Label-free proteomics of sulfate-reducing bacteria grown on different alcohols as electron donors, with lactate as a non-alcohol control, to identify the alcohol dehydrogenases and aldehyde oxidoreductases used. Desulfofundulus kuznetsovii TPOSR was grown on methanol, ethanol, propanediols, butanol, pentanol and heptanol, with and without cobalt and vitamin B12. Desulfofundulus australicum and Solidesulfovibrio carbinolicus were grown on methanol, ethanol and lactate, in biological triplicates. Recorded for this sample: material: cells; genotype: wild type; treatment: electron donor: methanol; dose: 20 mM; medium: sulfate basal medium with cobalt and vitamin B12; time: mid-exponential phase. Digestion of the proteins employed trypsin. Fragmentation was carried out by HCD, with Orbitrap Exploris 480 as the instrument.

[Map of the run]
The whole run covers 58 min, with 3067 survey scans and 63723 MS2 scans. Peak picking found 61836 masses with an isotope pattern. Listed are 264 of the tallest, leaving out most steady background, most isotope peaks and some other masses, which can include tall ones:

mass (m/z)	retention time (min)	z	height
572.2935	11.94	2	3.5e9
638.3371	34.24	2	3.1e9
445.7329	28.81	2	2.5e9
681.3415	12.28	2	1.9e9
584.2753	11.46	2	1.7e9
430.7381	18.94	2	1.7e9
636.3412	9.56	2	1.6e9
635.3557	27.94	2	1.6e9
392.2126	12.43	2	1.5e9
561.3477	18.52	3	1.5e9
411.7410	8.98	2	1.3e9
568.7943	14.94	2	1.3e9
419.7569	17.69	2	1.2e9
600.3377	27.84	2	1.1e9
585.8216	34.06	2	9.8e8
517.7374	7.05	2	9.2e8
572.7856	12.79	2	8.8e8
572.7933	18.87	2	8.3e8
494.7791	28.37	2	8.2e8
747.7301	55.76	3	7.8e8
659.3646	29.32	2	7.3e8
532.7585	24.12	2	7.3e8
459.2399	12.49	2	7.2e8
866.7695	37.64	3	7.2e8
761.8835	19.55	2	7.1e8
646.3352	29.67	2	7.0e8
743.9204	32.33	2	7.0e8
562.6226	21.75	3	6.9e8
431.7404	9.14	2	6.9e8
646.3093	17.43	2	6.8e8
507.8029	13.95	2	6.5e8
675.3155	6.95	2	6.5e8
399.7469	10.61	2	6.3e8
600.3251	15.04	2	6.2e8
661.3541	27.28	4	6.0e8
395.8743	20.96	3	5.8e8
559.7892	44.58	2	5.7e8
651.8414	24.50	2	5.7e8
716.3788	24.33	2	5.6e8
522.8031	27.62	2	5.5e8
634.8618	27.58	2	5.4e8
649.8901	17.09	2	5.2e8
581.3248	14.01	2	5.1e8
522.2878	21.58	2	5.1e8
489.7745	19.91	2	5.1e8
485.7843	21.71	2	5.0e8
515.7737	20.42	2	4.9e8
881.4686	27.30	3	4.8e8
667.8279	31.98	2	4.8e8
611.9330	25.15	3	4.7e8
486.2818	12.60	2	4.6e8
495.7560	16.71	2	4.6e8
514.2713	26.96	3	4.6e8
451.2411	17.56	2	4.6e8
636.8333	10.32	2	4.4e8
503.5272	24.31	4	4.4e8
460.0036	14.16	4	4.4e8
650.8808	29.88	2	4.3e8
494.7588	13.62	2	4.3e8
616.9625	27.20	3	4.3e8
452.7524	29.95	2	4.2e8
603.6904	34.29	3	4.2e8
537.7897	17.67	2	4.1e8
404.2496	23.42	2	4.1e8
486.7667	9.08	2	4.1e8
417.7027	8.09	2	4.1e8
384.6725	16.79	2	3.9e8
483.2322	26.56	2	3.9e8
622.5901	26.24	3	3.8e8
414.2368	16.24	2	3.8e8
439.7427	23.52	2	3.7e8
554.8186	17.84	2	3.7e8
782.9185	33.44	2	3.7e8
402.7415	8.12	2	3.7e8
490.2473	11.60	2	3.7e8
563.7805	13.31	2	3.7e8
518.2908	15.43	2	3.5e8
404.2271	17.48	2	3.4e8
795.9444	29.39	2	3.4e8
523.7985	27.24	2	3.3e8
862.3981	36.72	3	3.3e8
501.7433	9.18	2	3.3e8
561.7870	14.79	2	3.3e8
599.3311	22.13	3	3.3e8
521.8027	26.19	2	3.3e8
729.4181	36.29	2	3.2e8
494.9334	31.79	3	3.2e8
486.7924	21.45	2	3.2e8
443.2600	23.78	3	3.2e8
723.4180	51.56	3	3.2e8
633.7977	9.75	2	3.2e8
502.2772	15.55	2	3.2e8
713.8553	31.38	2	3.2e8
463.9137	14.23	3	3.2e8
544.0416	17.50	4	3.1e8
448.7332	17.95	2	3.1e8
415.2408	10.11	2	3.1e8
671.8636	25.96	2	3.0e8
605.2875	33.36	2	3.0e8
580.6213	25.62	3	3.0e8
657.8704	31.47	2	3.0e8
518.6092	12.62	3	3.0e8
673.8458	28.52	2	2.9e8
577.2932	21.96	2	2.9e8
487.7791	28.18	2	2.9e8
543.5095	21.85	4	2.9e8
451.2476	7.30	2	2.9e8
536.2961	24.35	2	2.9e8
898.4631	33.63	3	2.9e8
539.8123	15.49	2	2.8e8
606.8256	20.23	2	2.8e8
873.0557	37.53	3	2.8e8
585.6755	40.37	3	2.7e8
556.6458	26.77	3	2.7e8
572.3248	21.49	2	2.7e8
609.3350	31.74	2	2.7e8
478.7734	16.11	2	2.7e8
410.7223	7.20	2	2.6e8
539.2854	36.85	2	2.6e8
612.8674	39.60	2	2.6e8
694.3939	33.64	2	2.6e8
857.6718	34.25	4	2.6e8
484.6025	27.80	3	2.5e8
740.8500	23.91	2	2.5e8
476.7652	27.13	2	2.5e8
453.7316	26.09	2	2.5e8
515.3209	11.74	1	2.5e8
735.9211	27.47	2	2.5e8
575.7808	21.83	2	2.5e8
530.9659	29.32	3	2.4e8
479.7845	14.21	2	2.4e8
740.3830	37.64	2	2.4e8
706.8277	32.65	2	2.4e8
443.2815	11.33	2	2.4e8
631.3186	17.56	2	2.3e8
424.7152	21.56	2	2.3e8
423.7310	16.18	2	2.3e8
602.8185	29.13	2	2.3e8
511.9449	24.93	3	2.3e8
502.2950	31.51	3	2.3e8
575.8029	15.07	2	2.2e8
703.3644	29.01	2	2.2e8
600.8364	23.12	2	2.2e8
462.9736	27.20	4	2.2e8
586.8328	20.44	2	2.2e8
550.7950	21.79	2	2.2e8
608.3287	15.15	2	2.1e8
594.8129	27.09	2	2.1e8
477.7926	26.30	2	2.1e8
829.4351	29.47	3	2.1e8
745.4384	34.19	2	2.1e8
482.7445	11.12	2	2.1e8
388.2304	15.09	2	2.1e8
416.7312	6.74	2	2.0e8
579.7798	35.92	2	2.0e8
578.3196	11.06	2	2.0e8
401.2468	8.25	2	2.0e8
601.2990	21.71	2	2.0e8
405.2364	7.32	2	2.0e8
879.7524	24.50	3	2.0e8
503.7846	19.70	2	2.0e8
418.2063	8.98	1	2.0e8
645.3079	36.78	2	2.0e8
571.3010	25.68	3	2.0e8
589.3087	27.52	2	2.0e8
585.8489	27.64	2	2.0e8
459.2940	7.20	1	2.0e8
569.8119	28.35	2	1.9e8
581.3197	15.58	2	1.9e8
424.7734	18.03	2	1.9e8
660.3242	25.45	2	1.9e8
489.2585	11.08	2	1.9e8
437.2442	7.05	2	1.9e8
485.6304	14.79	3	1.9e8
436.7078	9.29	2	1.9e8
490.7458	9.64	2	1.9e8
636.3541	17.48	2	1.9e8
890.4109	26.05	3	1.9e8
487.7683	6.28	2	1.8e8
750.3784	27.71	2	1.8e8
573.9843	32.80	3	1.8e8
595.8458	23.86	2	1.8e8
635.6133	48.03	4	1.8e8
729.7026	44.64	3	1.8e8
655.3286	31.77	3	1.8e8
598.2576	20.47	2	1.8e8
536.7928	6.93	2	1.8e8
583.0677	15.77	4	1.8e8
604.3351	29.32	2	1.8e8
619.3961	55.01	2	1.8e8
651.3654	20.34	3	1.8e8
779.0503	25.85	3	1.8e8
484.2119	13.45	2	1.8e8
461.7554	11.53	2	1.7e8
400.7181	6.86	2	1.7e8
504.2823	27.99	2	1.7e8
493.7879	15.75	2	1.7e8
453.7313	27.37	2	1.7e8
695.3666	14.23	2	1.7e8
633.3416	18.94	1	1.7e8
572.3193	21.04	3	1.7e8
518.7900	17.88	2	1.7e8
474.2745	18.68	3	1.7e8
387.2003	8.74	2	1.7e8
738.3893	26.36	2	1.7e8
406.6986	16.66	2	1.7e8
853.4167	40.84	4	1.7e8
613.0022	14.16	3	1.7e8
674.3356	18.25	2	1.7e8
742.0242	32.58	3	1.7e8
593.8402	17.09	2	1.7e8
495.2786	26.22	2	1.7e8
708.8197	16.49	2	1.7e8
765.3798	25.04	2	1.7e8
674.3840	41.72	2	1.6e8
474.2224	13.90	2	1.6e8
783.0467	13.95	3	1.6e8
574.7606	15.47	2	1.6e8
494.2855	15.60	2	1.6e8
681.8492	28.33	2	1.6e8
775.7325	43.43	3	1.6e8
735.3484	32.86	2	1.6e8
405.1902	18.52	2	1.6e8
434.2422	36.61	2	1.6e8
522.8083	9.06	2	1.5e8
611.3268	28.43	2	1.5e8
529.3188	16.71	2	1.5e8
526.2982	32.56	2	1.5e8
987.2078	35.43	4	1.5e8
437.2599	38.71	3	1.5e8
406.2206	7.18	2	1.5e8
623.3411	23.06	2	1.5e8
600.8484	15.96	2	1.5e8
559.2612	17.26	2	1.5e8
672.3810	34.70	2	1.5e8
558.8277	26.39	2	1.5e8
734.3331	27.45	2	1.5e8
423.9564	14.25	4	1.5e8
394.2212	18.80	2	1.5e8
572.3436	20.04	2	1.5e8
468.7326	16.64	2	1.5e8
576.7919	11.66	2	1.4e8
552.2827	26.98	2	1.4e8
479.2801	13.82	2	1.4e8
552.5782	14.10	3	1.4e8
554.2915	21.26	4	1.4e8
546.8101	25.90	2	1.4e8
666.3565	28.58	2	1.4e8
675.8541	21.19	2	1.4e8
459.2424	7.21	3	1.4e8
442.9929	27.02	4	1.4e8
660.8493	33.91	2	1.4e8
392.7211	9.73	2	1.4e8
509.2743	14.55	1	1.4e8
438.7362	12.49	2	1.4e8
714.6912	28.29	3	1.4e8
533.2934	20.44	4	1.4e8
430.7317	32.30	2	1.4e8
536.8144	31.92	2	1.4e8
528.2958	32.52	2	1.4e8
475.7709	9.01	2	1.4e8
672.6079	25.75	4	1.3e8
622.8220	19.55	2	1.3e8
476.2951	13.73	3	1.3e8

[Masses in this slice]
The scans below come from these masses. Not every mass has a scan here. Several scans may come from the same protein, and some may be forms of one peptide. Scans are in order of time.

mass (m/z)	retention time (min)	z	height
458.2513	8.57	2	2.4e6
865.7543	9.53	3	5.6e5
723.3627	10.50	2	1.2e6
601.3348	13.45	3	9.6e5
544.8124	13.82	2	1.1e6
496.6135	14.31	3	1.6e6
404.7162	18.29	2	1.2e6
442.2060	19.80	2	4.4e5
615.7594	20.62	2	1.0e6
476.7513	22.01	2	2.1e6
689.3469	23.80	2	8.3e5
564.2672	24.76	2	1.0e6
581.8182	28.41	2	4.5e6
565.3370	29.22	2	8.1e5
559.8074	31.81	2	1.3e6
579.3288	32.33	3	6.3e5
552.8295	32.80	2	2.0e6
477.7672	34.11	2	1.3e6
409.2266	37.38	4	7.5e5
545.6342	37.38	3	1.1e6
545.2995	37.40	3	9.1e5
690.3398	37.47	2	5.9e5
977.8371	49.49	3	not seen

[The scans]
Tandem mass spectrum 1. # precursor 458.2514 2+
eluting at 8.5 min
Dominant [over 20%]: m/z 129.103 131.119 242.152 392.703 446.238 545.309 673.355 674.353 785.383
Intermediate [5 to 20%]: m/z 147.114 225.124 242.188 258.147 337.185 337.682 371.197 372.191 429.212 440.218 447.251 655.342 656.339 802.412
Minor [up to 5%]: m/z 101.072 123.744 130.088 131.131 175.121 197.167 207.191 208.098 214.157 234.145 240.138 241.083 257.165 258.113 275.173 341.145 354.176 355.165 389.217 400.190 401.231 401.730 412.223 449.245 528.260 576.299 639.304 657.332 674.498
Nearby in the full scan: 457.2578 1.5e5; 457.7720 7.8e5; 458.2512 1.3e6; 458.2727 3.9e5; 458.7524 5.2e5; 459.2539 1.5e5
Assignments:
y1 +K	147.114
y2 +Q	275.173
y3 +N	389.217
y4 +G	446.238
y5 +V	545.309
y6 +E	674.353
y6 2+	337.682
y7 +Q	802.412
b2 +LQ	242.152
b3 +E	371.197
y1-H2O	129.103
y1-NH3	130.088
y2-H2O	257.165
y2-NH3	258.147
y3-NH3	372.191
y4-NH3	429.212
y6-H2O	656.339
y6-NH3	657.332
y7-NH3	785.383
y7-H2O 2+	392.703
b2-NH3	225.124
a2	214.157
precursor-H2O 2+	449.245
int QE	258.113
Imm-Q	101.072
Hits: {"LQEVGNQK": "99%"}

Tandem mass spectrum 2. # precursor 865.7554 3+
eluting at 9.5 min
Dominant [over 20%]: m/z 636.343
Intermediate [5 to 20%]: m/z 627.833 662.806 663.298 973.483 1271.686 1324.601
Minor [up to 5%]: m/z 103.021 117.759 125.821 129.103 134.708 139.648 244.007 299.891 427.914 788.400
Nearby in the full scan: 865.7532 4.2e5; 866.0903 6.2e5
Assignments:
y10	1271.686
y10 2+	636.343
b12	1324.601
y10-NH3 2+	627.833
Hits: {"QSFYNGLVNDGENTAIM[+15.9949]KERHR": "60%"}

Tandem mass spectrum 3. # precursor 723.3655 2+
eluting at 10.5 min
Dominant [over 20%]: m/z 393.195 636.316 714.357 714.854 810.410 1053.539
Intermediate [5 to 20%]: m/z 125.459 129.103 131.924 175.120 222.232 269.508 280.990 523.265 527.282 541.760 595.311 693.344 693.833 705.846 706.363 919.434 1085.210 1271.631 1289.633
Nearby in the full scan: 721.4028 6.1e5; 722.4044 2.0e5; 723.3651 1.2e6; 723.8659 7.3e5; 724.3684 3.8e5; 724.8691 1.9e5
Assignments:
y1 +R	175.120
y3 +MS	393.195
y5 +KD	636.316
y8 +PAD	919.434
y12	1289.633
b8	810.410
b10 +KD	1053.539
precursor-H2O 2+	714.357
precursor-NH3 2+	714.854
Hits: {"RGELAPADKDMSR": "90%"}

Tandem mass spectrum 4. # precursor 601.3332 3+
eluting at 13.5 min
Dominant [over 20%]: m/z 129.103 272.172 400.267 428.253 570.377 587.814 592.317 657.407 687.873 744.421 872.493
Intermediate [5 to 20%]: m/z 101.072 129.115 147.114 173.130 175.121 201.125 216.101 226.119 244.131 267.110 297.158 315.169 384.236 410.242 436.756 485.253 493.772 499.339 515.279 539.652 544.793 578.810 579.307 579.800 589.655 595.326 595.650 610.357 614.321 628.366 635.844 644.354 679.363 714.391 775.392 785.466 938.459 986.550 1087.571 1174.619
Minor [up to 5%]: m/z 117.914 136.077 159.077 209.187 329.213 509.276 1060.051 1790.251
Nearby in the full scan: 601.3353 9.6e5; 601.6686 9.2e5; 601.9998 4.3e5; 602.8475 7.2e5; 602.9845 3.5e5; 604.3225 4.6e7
Assignments:
y1 +R	175.121
y2 +P	272.172
y3 +K	400.267
y4 +V	499.339
y5 +A	570.377
y6 +S	657.407
y7 +Q	785.466
y8 +S	872.493
y8 2+	436.756
y9 +N	986.550
y9 2+	493.772
y10 +T	1087.571
y11 +S	1174.619
y11 2+	587.814
y12 2+ +I	644.354
y13 2+ +S	687.873
y14 2+ +I	744.421
b3 +ADK	315.169
b4 +I	428.253
b5 +S	515.279
b6 +I	628.366
y7-H2O 2+	384.236
y9-NH3 2+	485.253
y11-H2O 2+	578.810
y11-NH3 2+	579.307
y12-NH3 2+	635.844
y13-NH3 2+	679.363
b3-H2O	297.158
b4-H2O	410.242
b6-H2O	610.357
a2	159.077
precursor-H2O 3+	595.326
precursor-NH3 3+	595.650
int IS-CO	173.130
int IS	201.125
int TN	216.101
int DK	244.131
Imm-Q	101.072
Imm-R	129.115
Hits: {"ADKISISTNSQSAVKPR": "99%"}

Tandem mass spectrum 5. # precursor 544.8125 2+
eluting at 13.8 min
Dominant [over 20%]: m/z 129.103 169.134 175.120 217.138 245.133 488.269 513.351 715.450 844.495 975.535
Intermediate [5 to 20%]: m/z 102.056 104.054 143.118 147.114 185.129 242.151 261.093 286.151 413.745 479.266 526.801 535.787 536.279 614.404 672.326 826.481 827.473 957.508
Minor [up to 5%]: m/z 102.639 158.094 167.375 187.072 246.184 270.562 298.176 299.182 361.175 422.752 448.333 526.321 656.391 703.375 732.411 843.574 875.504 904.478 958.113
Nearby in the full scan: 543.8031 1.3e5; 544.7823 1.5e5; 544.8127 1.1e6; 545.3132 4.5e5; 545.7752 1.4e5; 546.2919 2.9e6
Assignments:
y1 +R	175.120
y4 +PLK	513.351
y5 +T	614.404
y6 +T	715.450
y7 +E	844.495
y7 2+	422.752
y8 +M	975.535
y8 2+	488.269
b2 +IM	245.133
y1-NH3	158.094
y7-H2O	826.481
y7-NH3	827.473
y7-H2O 2+	413.745
y8-H2O 2+	479.266
a2	217.138
int ME	261.093
Imm-E	102.056
Imm-M	104.054
Hits: {"IMETTPLKR": "99%"}

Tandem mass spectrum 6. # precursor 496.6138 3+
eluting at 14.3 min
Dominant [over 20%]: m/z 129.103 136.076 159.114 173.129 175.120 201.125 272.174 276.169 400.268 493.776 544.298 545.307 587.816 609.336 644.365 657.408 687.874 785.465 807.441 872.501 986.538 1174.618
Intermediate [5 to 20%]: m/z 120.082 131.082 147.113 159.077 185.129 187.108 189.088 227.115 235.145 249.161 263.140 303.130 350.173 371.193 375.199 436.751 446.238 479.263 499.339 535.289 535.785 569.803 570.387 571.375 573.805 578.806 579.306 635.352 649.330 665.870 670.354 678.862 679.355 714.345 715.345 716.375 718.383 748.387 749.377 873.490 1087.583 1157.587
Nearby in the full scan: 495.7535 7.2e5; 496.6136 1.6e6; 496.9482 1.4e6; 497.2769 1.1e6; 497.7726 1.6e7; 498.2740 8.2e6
Against scan 4, this peptide measures about 314.16 Da lighter. Recurring here: that scan's y8 2+, y9, y9 2+, y10, y11, y11 2+, y12 2+ and y13 2+. Moved by the same mass: scan 4's b5 to 201.125 (b2 here).
Assignments:
y1 +R	175.120
y2 +P	272.174
y3 +K	400.268
y4 +V	499.339
y6 +SA	657.408
y7 +Q	785.465
y8 +S	872.501
y8 2+	436.751
y9 +N	986.538
y9 2+	493.776
y10 +T	1087.583
y10 2+	544.298
y11 +S	1174.618
y11 2+	587.816
y12 2+ +I	644.365
y13 2+ +S	687.874
b2 +IS	201.125
y10-H2O 2+	535.289
y10-NH3 2+	535.785
y11-NH3	1157.587
y11-H2O 2+	578.806
y11-NH3 2+	579.306
y12-H2O 2+	635.352
y13-H2O 2+	678.862
y13-NH3 2+	679.355
a2	173.129
int SA-CO	131.082
int SA	159.077
int ST	189.088
int STN	303.130
Hits: {"ISISTNSQSAVKPR": "99%"}

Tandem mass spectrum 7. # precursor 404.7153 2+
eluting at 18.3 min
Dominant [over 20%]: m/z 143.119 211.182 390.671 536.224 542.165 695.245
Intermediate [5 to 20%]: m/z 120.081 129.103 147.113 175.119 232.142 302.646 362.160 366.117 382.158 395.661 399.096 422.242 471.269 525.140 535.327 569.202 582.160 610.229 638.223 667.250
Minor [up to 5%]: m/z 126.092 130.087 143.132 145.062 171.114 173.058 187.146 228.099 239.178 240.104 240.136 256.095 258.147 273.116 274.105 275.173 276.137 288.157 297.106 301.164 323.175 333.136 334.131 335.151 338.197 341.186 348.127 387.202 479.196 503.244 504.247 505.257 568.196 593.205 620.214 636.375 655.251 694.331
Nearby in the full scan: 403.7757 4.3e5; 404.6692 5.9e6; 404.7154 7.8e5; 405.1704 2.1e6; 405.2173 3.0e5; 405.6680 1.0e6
Assignments:
y1 +K	147.113
y2 +Q	275.173
y3 +F	422.242
y4 +L	535.327
y5 +T	636.375
b2 +DG	173.058
b3 +T	274.105
y1-H2O	129.103
y1-NH3	130.087
y2-NH3	258.147
y6-H2O 2+	338.197
b3-H2O	256.095
a2	145.062
Imm-F	120.081
Hits: {"DGTLFQK": "90%"}

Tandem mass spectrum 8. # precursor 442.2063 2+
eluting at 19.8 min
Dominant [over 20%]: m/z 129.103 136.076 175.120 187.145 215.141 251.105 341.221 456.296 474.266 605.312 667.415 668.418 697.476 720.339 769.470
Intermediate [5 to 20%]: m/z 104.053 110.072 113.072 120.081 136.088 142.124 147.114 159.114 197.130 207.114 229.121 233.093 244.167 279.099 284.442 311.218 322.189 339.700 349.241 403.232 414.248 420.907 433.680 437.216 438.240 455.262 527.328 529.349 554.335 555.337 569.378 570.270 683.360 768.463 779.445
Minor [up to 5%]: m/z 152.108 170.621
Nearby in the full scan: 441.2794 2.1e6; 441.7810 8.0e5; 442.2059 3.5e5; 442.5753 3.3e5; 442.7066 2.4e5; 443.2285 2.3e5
Assignments:
y1 +R	175.120
y3 +LD	403.232
y4 +A	474.266
y5 +M	605.312
y6 +D	720.339
b2 +YD	279.099
a2	251.105
Imm-M	104.053
Imm-Y	136.076
Hits: {"YDMALDR": "98%"}
Another precursor seems to contribute: ITLVNPPK (2+), giving y1 147.114, b2 215.141, y2 244.167, y3 341.221, y4 455.262, y5 554.335, y6 667.415, y7 768.463

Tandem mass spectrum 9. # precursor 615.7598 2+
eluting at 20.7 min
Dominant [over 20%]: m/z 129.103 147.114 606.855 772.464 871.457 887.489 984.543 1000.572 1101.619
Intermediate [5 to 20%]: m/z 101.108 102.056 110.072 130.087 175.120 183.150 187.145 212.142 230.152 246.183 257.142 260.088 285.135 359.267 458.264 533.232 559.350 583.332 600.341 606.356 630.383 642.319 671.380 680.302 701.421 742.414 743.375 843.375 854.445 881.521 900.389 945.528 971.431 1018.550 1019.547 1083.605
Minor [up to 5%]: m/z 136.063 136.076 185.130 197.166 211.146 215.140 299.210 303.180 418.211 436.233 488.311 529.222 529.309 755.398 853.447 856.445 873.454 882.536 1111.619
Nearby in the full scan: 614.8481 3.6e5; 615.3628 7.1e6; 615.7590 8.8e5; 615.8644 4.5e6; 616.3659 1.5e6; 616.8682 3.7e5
Assignments:
y1 +R	175.120
y3 +AG	303.180
y4 +D	418.211
y5 +D	533.232
y6 +F	680.302
y7 +Y	843.375
y8 +G	900.389
y9 +A	971.431
b3 +SGD	260.088
Imm-Y	136.076
Hits: {"SGDAGYFDDAGR": "90%"}
Another precursor seems to contribute: KTLDAAAAEIVK (2+), giving y1 147.114, b2 230.152, y2 246.183, y3 359.267, b4 458.264, y4 488.311, y5 559.350, b6 600.341, y6 630.383, b7 671.380, y7 701.421, b8 742.414, y8 772.464, b9 871.457, y9 887.489, b10 984.543, y10 1000.572, b11 1083.605, y11 1101.619

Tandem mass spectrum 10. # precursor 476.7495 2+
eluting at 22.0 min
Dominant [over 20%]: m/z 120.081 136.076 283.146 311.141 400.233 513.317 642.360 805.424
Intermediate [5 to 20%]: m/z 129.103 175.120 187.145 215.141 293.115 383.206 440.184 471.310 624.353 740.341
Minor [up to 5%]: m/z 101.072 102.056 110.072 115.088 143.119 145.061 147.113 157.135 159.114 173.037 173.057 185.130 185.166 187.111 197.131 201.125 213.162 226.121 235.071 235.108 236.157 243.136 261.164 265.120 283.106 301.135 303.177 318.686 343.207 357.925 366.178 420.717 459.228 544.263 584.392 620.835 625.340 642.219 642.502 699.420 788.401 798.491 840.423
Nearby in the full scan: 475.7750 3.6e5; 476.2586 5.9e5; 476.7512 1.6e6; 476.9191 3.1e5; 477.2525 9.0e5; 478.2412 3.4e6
Assignments:
y1 +R	175.120
y2 +Q	303.177
y3 +P	400.233
y4 +I	513.317
y5 +E	642.360
y6 +Y	805.424
b2 +FY	311.141
b3 +E	440.184
y3-NH3	383.206
y5-H2O	624.353
y5-NH3	625.340
y6-NH3	788.401
a2	283.146
int EI-CO	215.141
int PQ	226.121
int EI	243.136
int YE-CO	265.120
int YE	293.115
Imm-Q	101.072
Imm-E	102.056
Imm-F	120.081
Imm-Y	136.076
Hits: {"FYEIPQR": "99%"}

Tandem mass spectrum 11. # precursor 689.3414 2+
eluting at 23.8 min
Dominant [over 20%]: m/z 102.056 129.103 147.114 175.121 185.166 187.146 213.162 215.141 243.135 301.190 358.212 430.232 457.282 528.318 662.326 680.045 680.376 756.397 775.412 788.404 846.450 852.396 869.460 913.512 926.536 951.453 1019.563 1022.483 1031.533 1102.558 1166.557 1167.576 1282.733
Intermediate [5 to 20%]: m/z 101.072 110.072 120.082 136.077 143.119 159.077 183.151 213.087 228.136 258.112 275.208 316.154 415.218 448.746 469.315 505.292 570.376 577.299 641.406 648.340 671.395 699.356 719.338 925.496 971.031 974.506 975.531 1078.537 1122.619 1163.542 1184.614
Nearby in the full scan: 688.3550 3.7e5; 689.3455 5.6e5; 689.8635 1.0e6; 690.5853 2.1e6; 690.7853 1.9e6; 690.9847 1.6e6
Assignments:
y1 +R	175.121
y6	662.326
y7 +L	775.412
y8 +A	846.450
y10 +GA	974.506
y11 +G	1031.533
b2 +SA	159.077
y8-NH3 2+	415.218
Imm-F	120.082
Hits: {"SASTGGAALGPDAFR": "90%"}

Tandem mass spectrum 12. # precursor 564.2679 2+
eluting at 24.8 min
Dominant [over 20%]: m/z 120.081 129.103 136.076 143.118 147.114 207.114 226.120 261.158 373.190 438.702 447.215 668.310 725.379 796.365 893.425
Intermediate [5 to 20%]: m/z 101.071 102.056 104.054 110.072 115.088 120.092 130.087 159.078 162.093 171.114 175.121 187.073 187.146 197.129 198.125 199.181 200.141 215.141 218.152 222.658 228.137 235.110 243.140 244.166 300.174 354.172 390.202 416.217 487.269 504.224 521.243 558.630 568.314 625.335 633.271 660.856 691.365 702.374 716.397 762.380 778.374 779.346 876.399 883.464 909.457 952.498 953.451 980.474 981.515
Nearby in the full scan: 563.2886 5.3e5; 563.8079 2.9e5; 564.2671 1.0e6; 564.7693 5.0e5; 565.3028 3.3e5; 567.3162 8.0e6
Assignments:
y1 +K	147.114
y2 +N	261.158
y3 +E	390.202
y4 +M	521.243
y5 +F	668.310
y6 +Q	796.365
y7 +P	893.425
y7 2+	447.215
b2 +FS	235.110
y1-H2O	129.103
y1-NH3	130.087
y6-NH3	779.346
y7-NH3	876.399
y7-NH3 2+	438.702
a2	207.114
int PQ-CO	198.125
int PQ	226.120
int PQF	373.190
int PQFME	633.271
Imm-Q	101.071
Imm-E	102.056
Imm-M	104.054
Imm-F	120.081
Hits: {"FSPQFMENK": "99%"}

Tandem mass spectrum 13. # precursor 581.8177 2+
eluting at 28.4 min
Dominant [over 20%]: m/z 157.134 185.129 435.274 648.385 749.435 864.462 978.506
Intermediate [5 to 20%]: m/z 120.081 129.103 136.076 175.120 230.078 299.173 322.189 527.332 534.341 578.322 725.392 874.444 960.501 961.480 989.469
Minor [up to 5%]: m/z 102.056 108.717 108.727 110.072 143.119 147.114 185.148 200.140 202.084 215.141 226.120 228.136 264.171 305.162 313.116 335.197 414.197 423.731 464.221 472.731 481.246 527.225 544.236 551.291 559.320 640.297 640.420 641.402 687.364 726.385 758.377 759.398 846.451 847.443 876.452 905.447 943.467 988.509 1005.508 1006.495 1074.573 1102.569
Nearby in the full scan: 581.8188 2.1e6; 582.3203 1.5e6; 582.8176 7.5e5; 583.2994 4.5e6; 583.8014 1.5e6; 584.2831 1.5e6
Assignments:
y1 +R	175.120
y2 +F	322.189
y3 +L	435.274
y4 +V	534.341
y5 +N	648.385
y6 +T	749.435
y7 +D	864.462
y8 +N	978.506
b2 +AL	185.129
b3 +N	299.173
b4 +D	414.197
b9	988.509
y2-NH3	305.162
y7-H2O	846.451
y7-NH3	847.443
y7-H2O 2+	423.731
y8-H2O	960.501
y8-NH3	961.480
y8-NH3 2+	481.246
y9-NH3	1074.573
a2	157.134
int LN-CO	200.140
int ND-CO	202.084
int LN	228.136
int ND	230.078
Imm-F	120.081
Hits: {"ALNDTNVLFR": "99%"}

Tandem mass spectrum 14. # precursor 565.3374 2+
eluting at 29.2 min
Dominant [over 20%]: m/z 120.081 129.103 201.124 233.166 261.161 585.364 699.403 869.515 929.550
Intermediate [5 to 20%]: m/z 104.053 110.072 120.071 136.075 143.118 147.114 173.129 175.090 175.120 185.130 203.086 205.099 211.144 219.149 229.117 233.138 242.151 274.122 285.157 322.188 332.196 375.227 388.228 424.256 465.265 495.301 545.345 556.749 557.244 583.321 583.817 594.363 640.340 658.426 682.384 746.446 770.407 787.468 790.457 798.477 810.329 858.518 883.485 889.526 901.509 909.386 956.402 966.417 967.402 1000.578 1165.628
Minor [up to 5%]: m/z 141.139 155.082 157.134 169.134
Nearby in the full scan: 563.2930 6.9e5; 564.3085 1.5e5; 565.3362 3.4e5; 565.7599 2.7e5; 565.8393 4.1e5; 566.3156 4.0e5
Assignments:
y1 +K	147.114
y3 +VE	375.227
y5 +PL	585.364
y6 +N	699.403
y7 +V	798.477
y8 +A	869.515
b2 +FI	261.161
b3 +A	332.196
y1-H2O	129.103
y6-NH3	682.384
a2	233.166
int IA-CO	157.134
int IA	185.130
int PL	211.144
int AVN	285.157
int VNPL	424.256
Imm-F	120.081
Hits: {"FIAVNPLVEK": "99%"}
Another precursor seems to contribute: MAAAELGISIR (2+), giving y1 175.120, b2 203.086, b3 274.122, y5 545.345, y6 658.426, y7 787.468, y9 929.550, y10 1000.578

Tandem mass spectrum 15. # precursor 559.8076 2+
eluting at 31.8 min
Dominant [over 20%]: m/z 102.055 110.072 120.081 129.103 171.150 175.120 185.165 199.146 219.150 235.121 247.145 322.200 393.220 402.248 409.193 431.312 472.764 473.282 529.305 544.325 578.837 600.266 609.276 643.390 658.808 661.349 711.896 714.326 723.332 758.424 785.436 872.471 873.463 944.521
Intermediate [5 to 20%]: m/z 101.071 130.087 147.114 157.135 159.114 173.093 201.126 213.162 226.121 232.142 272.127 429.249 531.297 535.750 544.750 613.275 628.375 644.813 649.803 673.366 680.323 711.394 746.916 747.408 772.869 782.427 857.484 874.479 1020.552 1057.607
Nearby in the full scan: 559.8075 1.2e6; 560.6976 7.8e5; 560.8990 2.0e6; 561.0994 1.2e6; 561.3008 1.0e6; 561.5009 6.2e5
Assignments:
y1 +K	147.114
y6	785.436
y6 2+	393.220
y7 +S	872.471
b2 +VF	247.145
y1-H2O	129.103
y1-NH3	130.087
y3-NH3	429.249
a2	219.150
Imm-Q	101.071
Imm-F	120.081
Hits: {"VFSPQNWIK": "90%"}
Another precursor seems to contribute: HPSQMVHVGDEVEVVVLSVDPDKKR (5+), giving y1 175.120, b2 235.121, y3 431.312, y5 643.390, b6 680.323, y6 758.424, y7 857.484, y8 944.521, y9 1057.607

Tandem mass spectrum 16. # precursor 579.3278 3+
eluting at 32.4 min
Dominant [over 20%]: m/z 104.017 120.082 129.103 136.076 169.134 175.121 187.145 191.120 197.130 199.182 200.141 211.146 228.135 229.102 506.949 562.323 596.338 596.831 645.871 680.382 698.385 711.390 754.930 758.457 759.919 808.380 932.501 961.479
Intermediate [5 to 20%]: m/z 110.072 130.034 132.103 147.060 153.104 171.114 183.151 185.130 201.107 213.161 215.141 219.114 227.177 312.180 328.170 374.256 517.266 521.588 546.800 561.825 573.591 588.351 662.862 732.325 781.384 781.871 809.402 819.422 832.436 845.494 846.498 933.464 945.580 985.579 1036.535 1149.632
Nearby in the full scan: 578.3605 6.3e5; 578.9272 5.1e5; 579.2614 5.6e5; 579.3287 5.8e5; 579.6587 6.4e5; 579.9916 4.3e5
Assignments:
y1 +R	175.121
y3 +AK	374.256
y5 +VD	588.351
y7 +GL	758.457
y9 +NL	985.579
y10 2+ +H	561.825
y12 2+ +MA	662.862
y13 2+ +A	698.385
y14 2+ +L	754.930
b2 +NL	228.135
a2	200.141
Imm-H	110.072
y10 2+ isotope	562.323
Hits: {"NLLAMAHNLGLVDAKR": "99%"}

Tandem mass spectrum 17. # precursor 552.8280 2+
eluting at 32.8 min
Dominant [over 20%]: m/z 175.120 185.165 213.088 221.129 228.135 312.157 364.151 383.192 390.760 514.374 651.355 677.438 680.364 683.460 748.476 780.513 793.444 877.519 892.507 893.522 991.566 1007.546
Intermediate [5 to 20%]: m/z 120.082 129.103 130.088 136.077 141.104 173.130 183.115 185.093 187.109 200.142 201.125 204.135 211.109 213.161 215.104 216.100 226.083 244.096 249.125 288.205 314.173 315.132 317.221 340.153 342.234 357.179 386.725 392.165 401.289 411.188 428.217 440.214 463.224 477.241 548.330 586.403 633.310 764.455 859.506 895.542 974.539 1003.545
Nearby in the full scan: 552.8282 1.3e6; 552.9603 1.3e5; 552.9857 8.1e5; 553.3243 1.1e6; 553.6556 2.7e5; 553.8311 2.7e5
Assignments:
y1 +R	175.120
y2 +L	288.205
y3 +L	401.289
y4 +L	514.374
y5 +Y	677.438
y6 +A	748.476
y7 +E	877.519
y8 +N	991.566
b2 +LN	228.135
b3 +E	357.179
b4 +A	428.217
y7-H2O	859.506
y8-NH3	974.539
b2-NH3	211.109
b3-NH3	340.153
b4-NH3	411.188
a2	200.142
int NE-CO	216.100
int NE-H2O	226.083
int NE	244.096
int NEA	315.132
int EAYL	477.241
Imm-Y	136.077
Hits: {"LNEAYLLLR": "99%"}
Another precursor seems to contribute: TFDVVSLDPPALVKR (3+), giving b2 249.125, b3 364.151, b4 463.224, y5 586.403, y6 683.460, y7 780.513, y8 895.542

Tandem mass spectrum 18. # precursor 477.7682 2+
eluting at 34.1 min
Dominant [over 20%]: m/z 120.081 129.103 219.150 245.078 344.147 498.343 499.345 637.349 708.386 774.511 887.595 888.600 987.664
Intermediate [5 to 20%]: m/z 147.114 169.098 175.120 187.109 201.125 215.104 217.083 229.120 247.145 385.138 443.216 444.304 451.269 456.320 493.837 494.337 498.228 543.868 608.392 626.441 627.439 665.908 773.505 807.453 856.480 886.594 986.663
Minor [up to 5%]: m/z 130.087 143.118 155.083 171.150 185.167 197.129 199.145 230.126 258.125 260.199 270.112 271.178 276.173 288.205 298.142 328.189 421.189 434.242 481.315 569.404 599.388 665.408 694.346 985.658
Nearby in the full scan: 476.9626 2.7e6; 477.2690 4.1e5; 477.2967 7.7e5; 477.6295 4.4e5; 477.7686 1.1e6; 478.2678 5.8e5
Assignments:
y1 +R	175.120
y2 +L	288.205
y3 +Y	451.269
y4 +W	637.349
y5 +A	708.386
y6 +V	807.453
b2 +FV	247.145
y2-NH3	271.178
y3-NH3	434.242
a2	219.150
int AWY	421.189
Imm-F	120.081
Hits: {"FVAWYLR": "99%"}
Another precursor seems to contribute: VDEVVLFKPLLR (3+), giving b2 215.104, b3 344.147, b4 443.216, y4 498.343, y5 626.441, y6 773.505, y7 886.594, y8 985.658

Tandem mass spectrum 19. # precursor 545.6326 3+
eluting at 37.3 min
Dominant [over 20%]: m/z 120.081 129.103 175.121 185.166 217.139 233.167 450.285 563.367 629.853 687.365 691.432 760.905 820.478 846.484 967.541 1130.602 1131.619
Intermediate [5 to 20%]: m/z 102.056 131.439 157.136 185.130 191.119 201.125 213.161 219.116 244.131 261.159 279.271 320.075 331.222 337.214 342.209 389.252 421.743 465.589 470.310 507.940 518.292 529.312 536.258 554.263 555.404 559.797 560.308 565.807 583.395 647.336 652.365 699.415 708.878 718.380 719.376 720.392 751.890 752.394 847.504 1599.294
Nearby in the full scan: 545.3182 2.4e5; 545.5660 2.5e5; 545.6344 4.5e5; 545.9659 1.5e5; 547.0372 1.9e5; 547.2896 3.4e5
Assignments:
y1 +R	175.121
y3 +FK	450.285
y4 +L	563.367
y5 +Q	691.432
y6 +E	820.478
y7 +F	967.541
y8 +Y	1130.602
y8 2+	565.807
y9 2+ +K	629.853
y10 2+ +D	687.365
y11 2+ +F	760.905
b2 +IF	261.159
b8 2+	536.258
y11-H2O 2+	751.890
y11-NH3 2+	752.394
b4-NH3 2+	244.131
a2	233.167
int FDKY	554.263
Imm-E	102.056
Imm-F	120.081
Hits: {"IFDKYFEQLFKR selected as M+1": "99%"}

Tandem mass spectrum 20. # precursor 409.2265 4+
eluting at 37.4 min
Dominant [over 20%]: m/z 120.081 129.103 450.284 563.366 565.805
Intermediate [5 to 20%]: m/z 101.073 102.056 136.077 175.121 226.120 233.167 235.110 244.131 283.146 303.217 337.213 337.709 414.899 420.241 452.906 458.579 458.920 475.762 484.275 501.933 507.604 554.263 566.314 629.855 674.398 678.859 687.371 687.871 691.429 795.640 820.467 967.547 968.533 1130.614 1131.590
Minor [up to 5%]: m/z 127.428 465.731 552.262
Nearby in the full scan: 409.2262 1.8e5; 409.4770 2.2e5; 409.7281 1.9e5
Assignments:
y1 +R	175.121
y2 +K	303.217
y3 +F	450.284
y4 +L	563.366
y5 +Q	691.429
y6 +E	820.467
y7 +F	967.547
y7 2+	484.275
y8 +Y	1130.614
y8 2+	565.805
y9 2+ +K	629.855
y9 3+	420.241
y10 2+ +D	687.371
y10 3+	458.579
y11 3+ +F	507.604
y5-NH3	674.398
y5-NH3 2+	337.709
y7-NH3 2+	475.762
y10-NH3 2+	678.859
b4-NH3 2+	244.131
a2	233.167
int FDKY	554.263
Imm-Q	101.073
Imm-E	102.056
Imm-F	120.081
Imm-Y	136.077
y10 2+ isotope	687.871
Hits: {"IFDKYFEQLFKR": "99%"}

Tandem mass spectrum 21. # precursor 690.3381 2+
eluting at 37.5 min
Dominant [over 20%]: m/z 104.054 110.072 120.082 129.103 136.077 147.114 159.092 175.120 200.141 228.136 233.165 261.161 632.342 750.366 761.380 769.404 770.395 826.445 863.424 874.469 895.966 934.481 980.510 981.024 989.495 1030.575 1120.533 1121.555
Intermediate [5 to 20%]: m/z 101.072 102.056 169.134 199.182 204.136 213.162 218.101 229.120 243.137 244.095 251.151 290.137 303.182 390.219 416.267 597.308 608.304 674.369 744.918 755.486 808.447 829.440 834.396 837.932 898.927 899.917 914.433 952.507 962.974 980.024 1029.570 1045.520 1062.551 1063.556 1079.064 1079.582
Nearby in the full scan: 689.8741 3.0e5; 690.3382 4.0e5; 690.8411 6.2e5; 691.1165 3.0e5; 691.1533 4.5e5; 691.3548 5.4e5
Assignments:
y1 +K	147.114
y2 +G	204.136
y3 +W	390.219
y6 +MQT	750.366
y8 +AI	934.481
y9 +Q	1062.551
y1-H2O	129.103
y9-NH3	1045.520
a2	290.137
Imm-Q	101.072
Imm-M	104.054
Imm-W	159.092
y9 isotope	1063.556
Hits: {"WMQAIMQTWGK": "85%"}

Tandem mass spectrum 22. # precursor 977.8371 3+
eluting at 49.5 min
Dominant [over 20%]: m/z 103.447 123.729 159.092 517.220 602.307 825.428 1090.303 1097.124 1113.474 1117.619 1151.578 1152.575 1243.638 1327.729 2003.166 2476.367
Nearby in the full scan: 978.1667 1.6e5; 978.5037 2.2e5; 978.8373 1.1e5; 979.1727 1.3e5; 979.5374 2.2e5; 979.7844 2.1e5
Assignments:
y12	1327.729
y20 2+	1151.578
y22 2+ +AI	1243.638
b4	517.220
Imm-W	159.092
Hits: {"WMQAIMQTWGKENPLGLNETLLAMR": "60%"}

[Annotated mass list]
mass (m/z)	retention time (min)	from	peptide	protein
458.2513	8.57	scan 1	LQEVGNQK	AIPR protein (A0A4P6HK60)
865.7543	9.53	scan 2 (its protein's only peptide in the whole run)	QSFYNGLVNDGENTAIM[+15.9949]KERHR (uncertain)	Uncharacterized protein (A0A4P6HJN8), if the peptide is right (rests on one peptide)
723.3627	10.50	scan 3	RGELAPADKDMSR	AIPR protein (A0A4P6HK60)
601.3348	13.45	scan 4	ADKISISTNSQSAVKPR	AIPR protein (A0A4P6HK60)
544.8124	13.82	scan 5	IMETTPLKR	Long-chain fatty acid--CoA ligase (A0A4P6HN42)
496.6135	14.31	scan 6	ISISTNSQSAVKPR	AIPR protein (A0A4P6HK60)
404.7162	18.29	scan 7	DGTLFQK	AIPR protein (A0A4P6HK60)
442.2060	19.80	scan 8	YDMALDR	AIPR protein (A0A4P6HK60)
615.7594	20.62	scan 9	SGDAGYFDDAGR	Long-chain fatty acid--CoA ligase (A0A4P6HN42)
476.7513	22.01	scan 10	FYEIPQR	AIPR protein (A0A4P6HK60)
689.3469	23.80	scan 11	SASTGGAALGPDAFR	Long-chain fatty acid--CoA ligase (A0A4P6HN42)
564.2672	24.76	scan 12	FSPQFMENK	Long-chain fatty acid--CoA ligase (A0A4P6HN42)
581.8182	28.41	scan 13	ALNDTNVLFR	AIPR protein (A0A4P6HK60)
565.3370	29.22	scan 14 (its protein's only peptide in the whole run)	FIAVNPLVEK	Metal-dependent hydrolase (A0A4P6HL90) (rests on one peptide)
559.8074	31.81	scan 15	VFSPQNWIK	AIPR protein (A0A4P6HK60)
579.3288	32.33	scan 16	NLLAMAHNLGLVDAKR	Long-chain fatty acid--CoA ligase (A0A4P6HN42)
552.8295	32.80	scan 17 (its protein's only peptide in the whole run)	LNEAYLLLR	Molecular chaperone DnaJ (A0A4P6I1D6) (rests on one peptide)
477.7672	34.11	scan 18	FVAWYLR	AIPR protein (A0A4P6HK60)
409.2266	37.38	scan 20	IFDKYFEQLFKR	AIPR protein (A0A4P6HK60)
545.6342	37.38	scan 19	IFDKYFEQLFKR selected as M+1	AIPR protein (A0A4P6HK60)
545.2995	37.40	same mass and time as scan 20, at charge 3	IFDKYFEQLFKR	AIPR protein (A0A4P6HK60)
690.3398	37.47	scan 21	WMQAIMQTWGK	AIPR protein (A0A4P6HK60)
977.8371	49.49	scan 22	WMQAIMQTWGKENPLGLNETLLAMR (uncertain)	AIPR protein (A0A4P6HK60), if the peptide is right

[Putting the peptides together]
- Scans 1, 3, 4, 6, 7, 8, 10, 13, 15, 18, 19, 20 and 21: 12 peptides of AIPR protein (C3Y92_08610, A0A4P6HK60, Solidesulfovibrio carbinolicus). These scans cover residues 25-31, 100-107, 175-181, 225-231, 306-322, 325-341, 370-382, 410-421, 434-444 and 527-535 of its 585 residues. Scan 22 may belong here too.
- Scans 5, 9, 11, 12 and 16: 5 peptides of Long-chain fatty acid--CoA ligase (C3Y92_15955, A0A4P6HN42, Solidesulfovibrio carbinolicus). These scans cover residues 208-223, 293-301, 354-368, 450-461 and 480-488 of its 641 residues.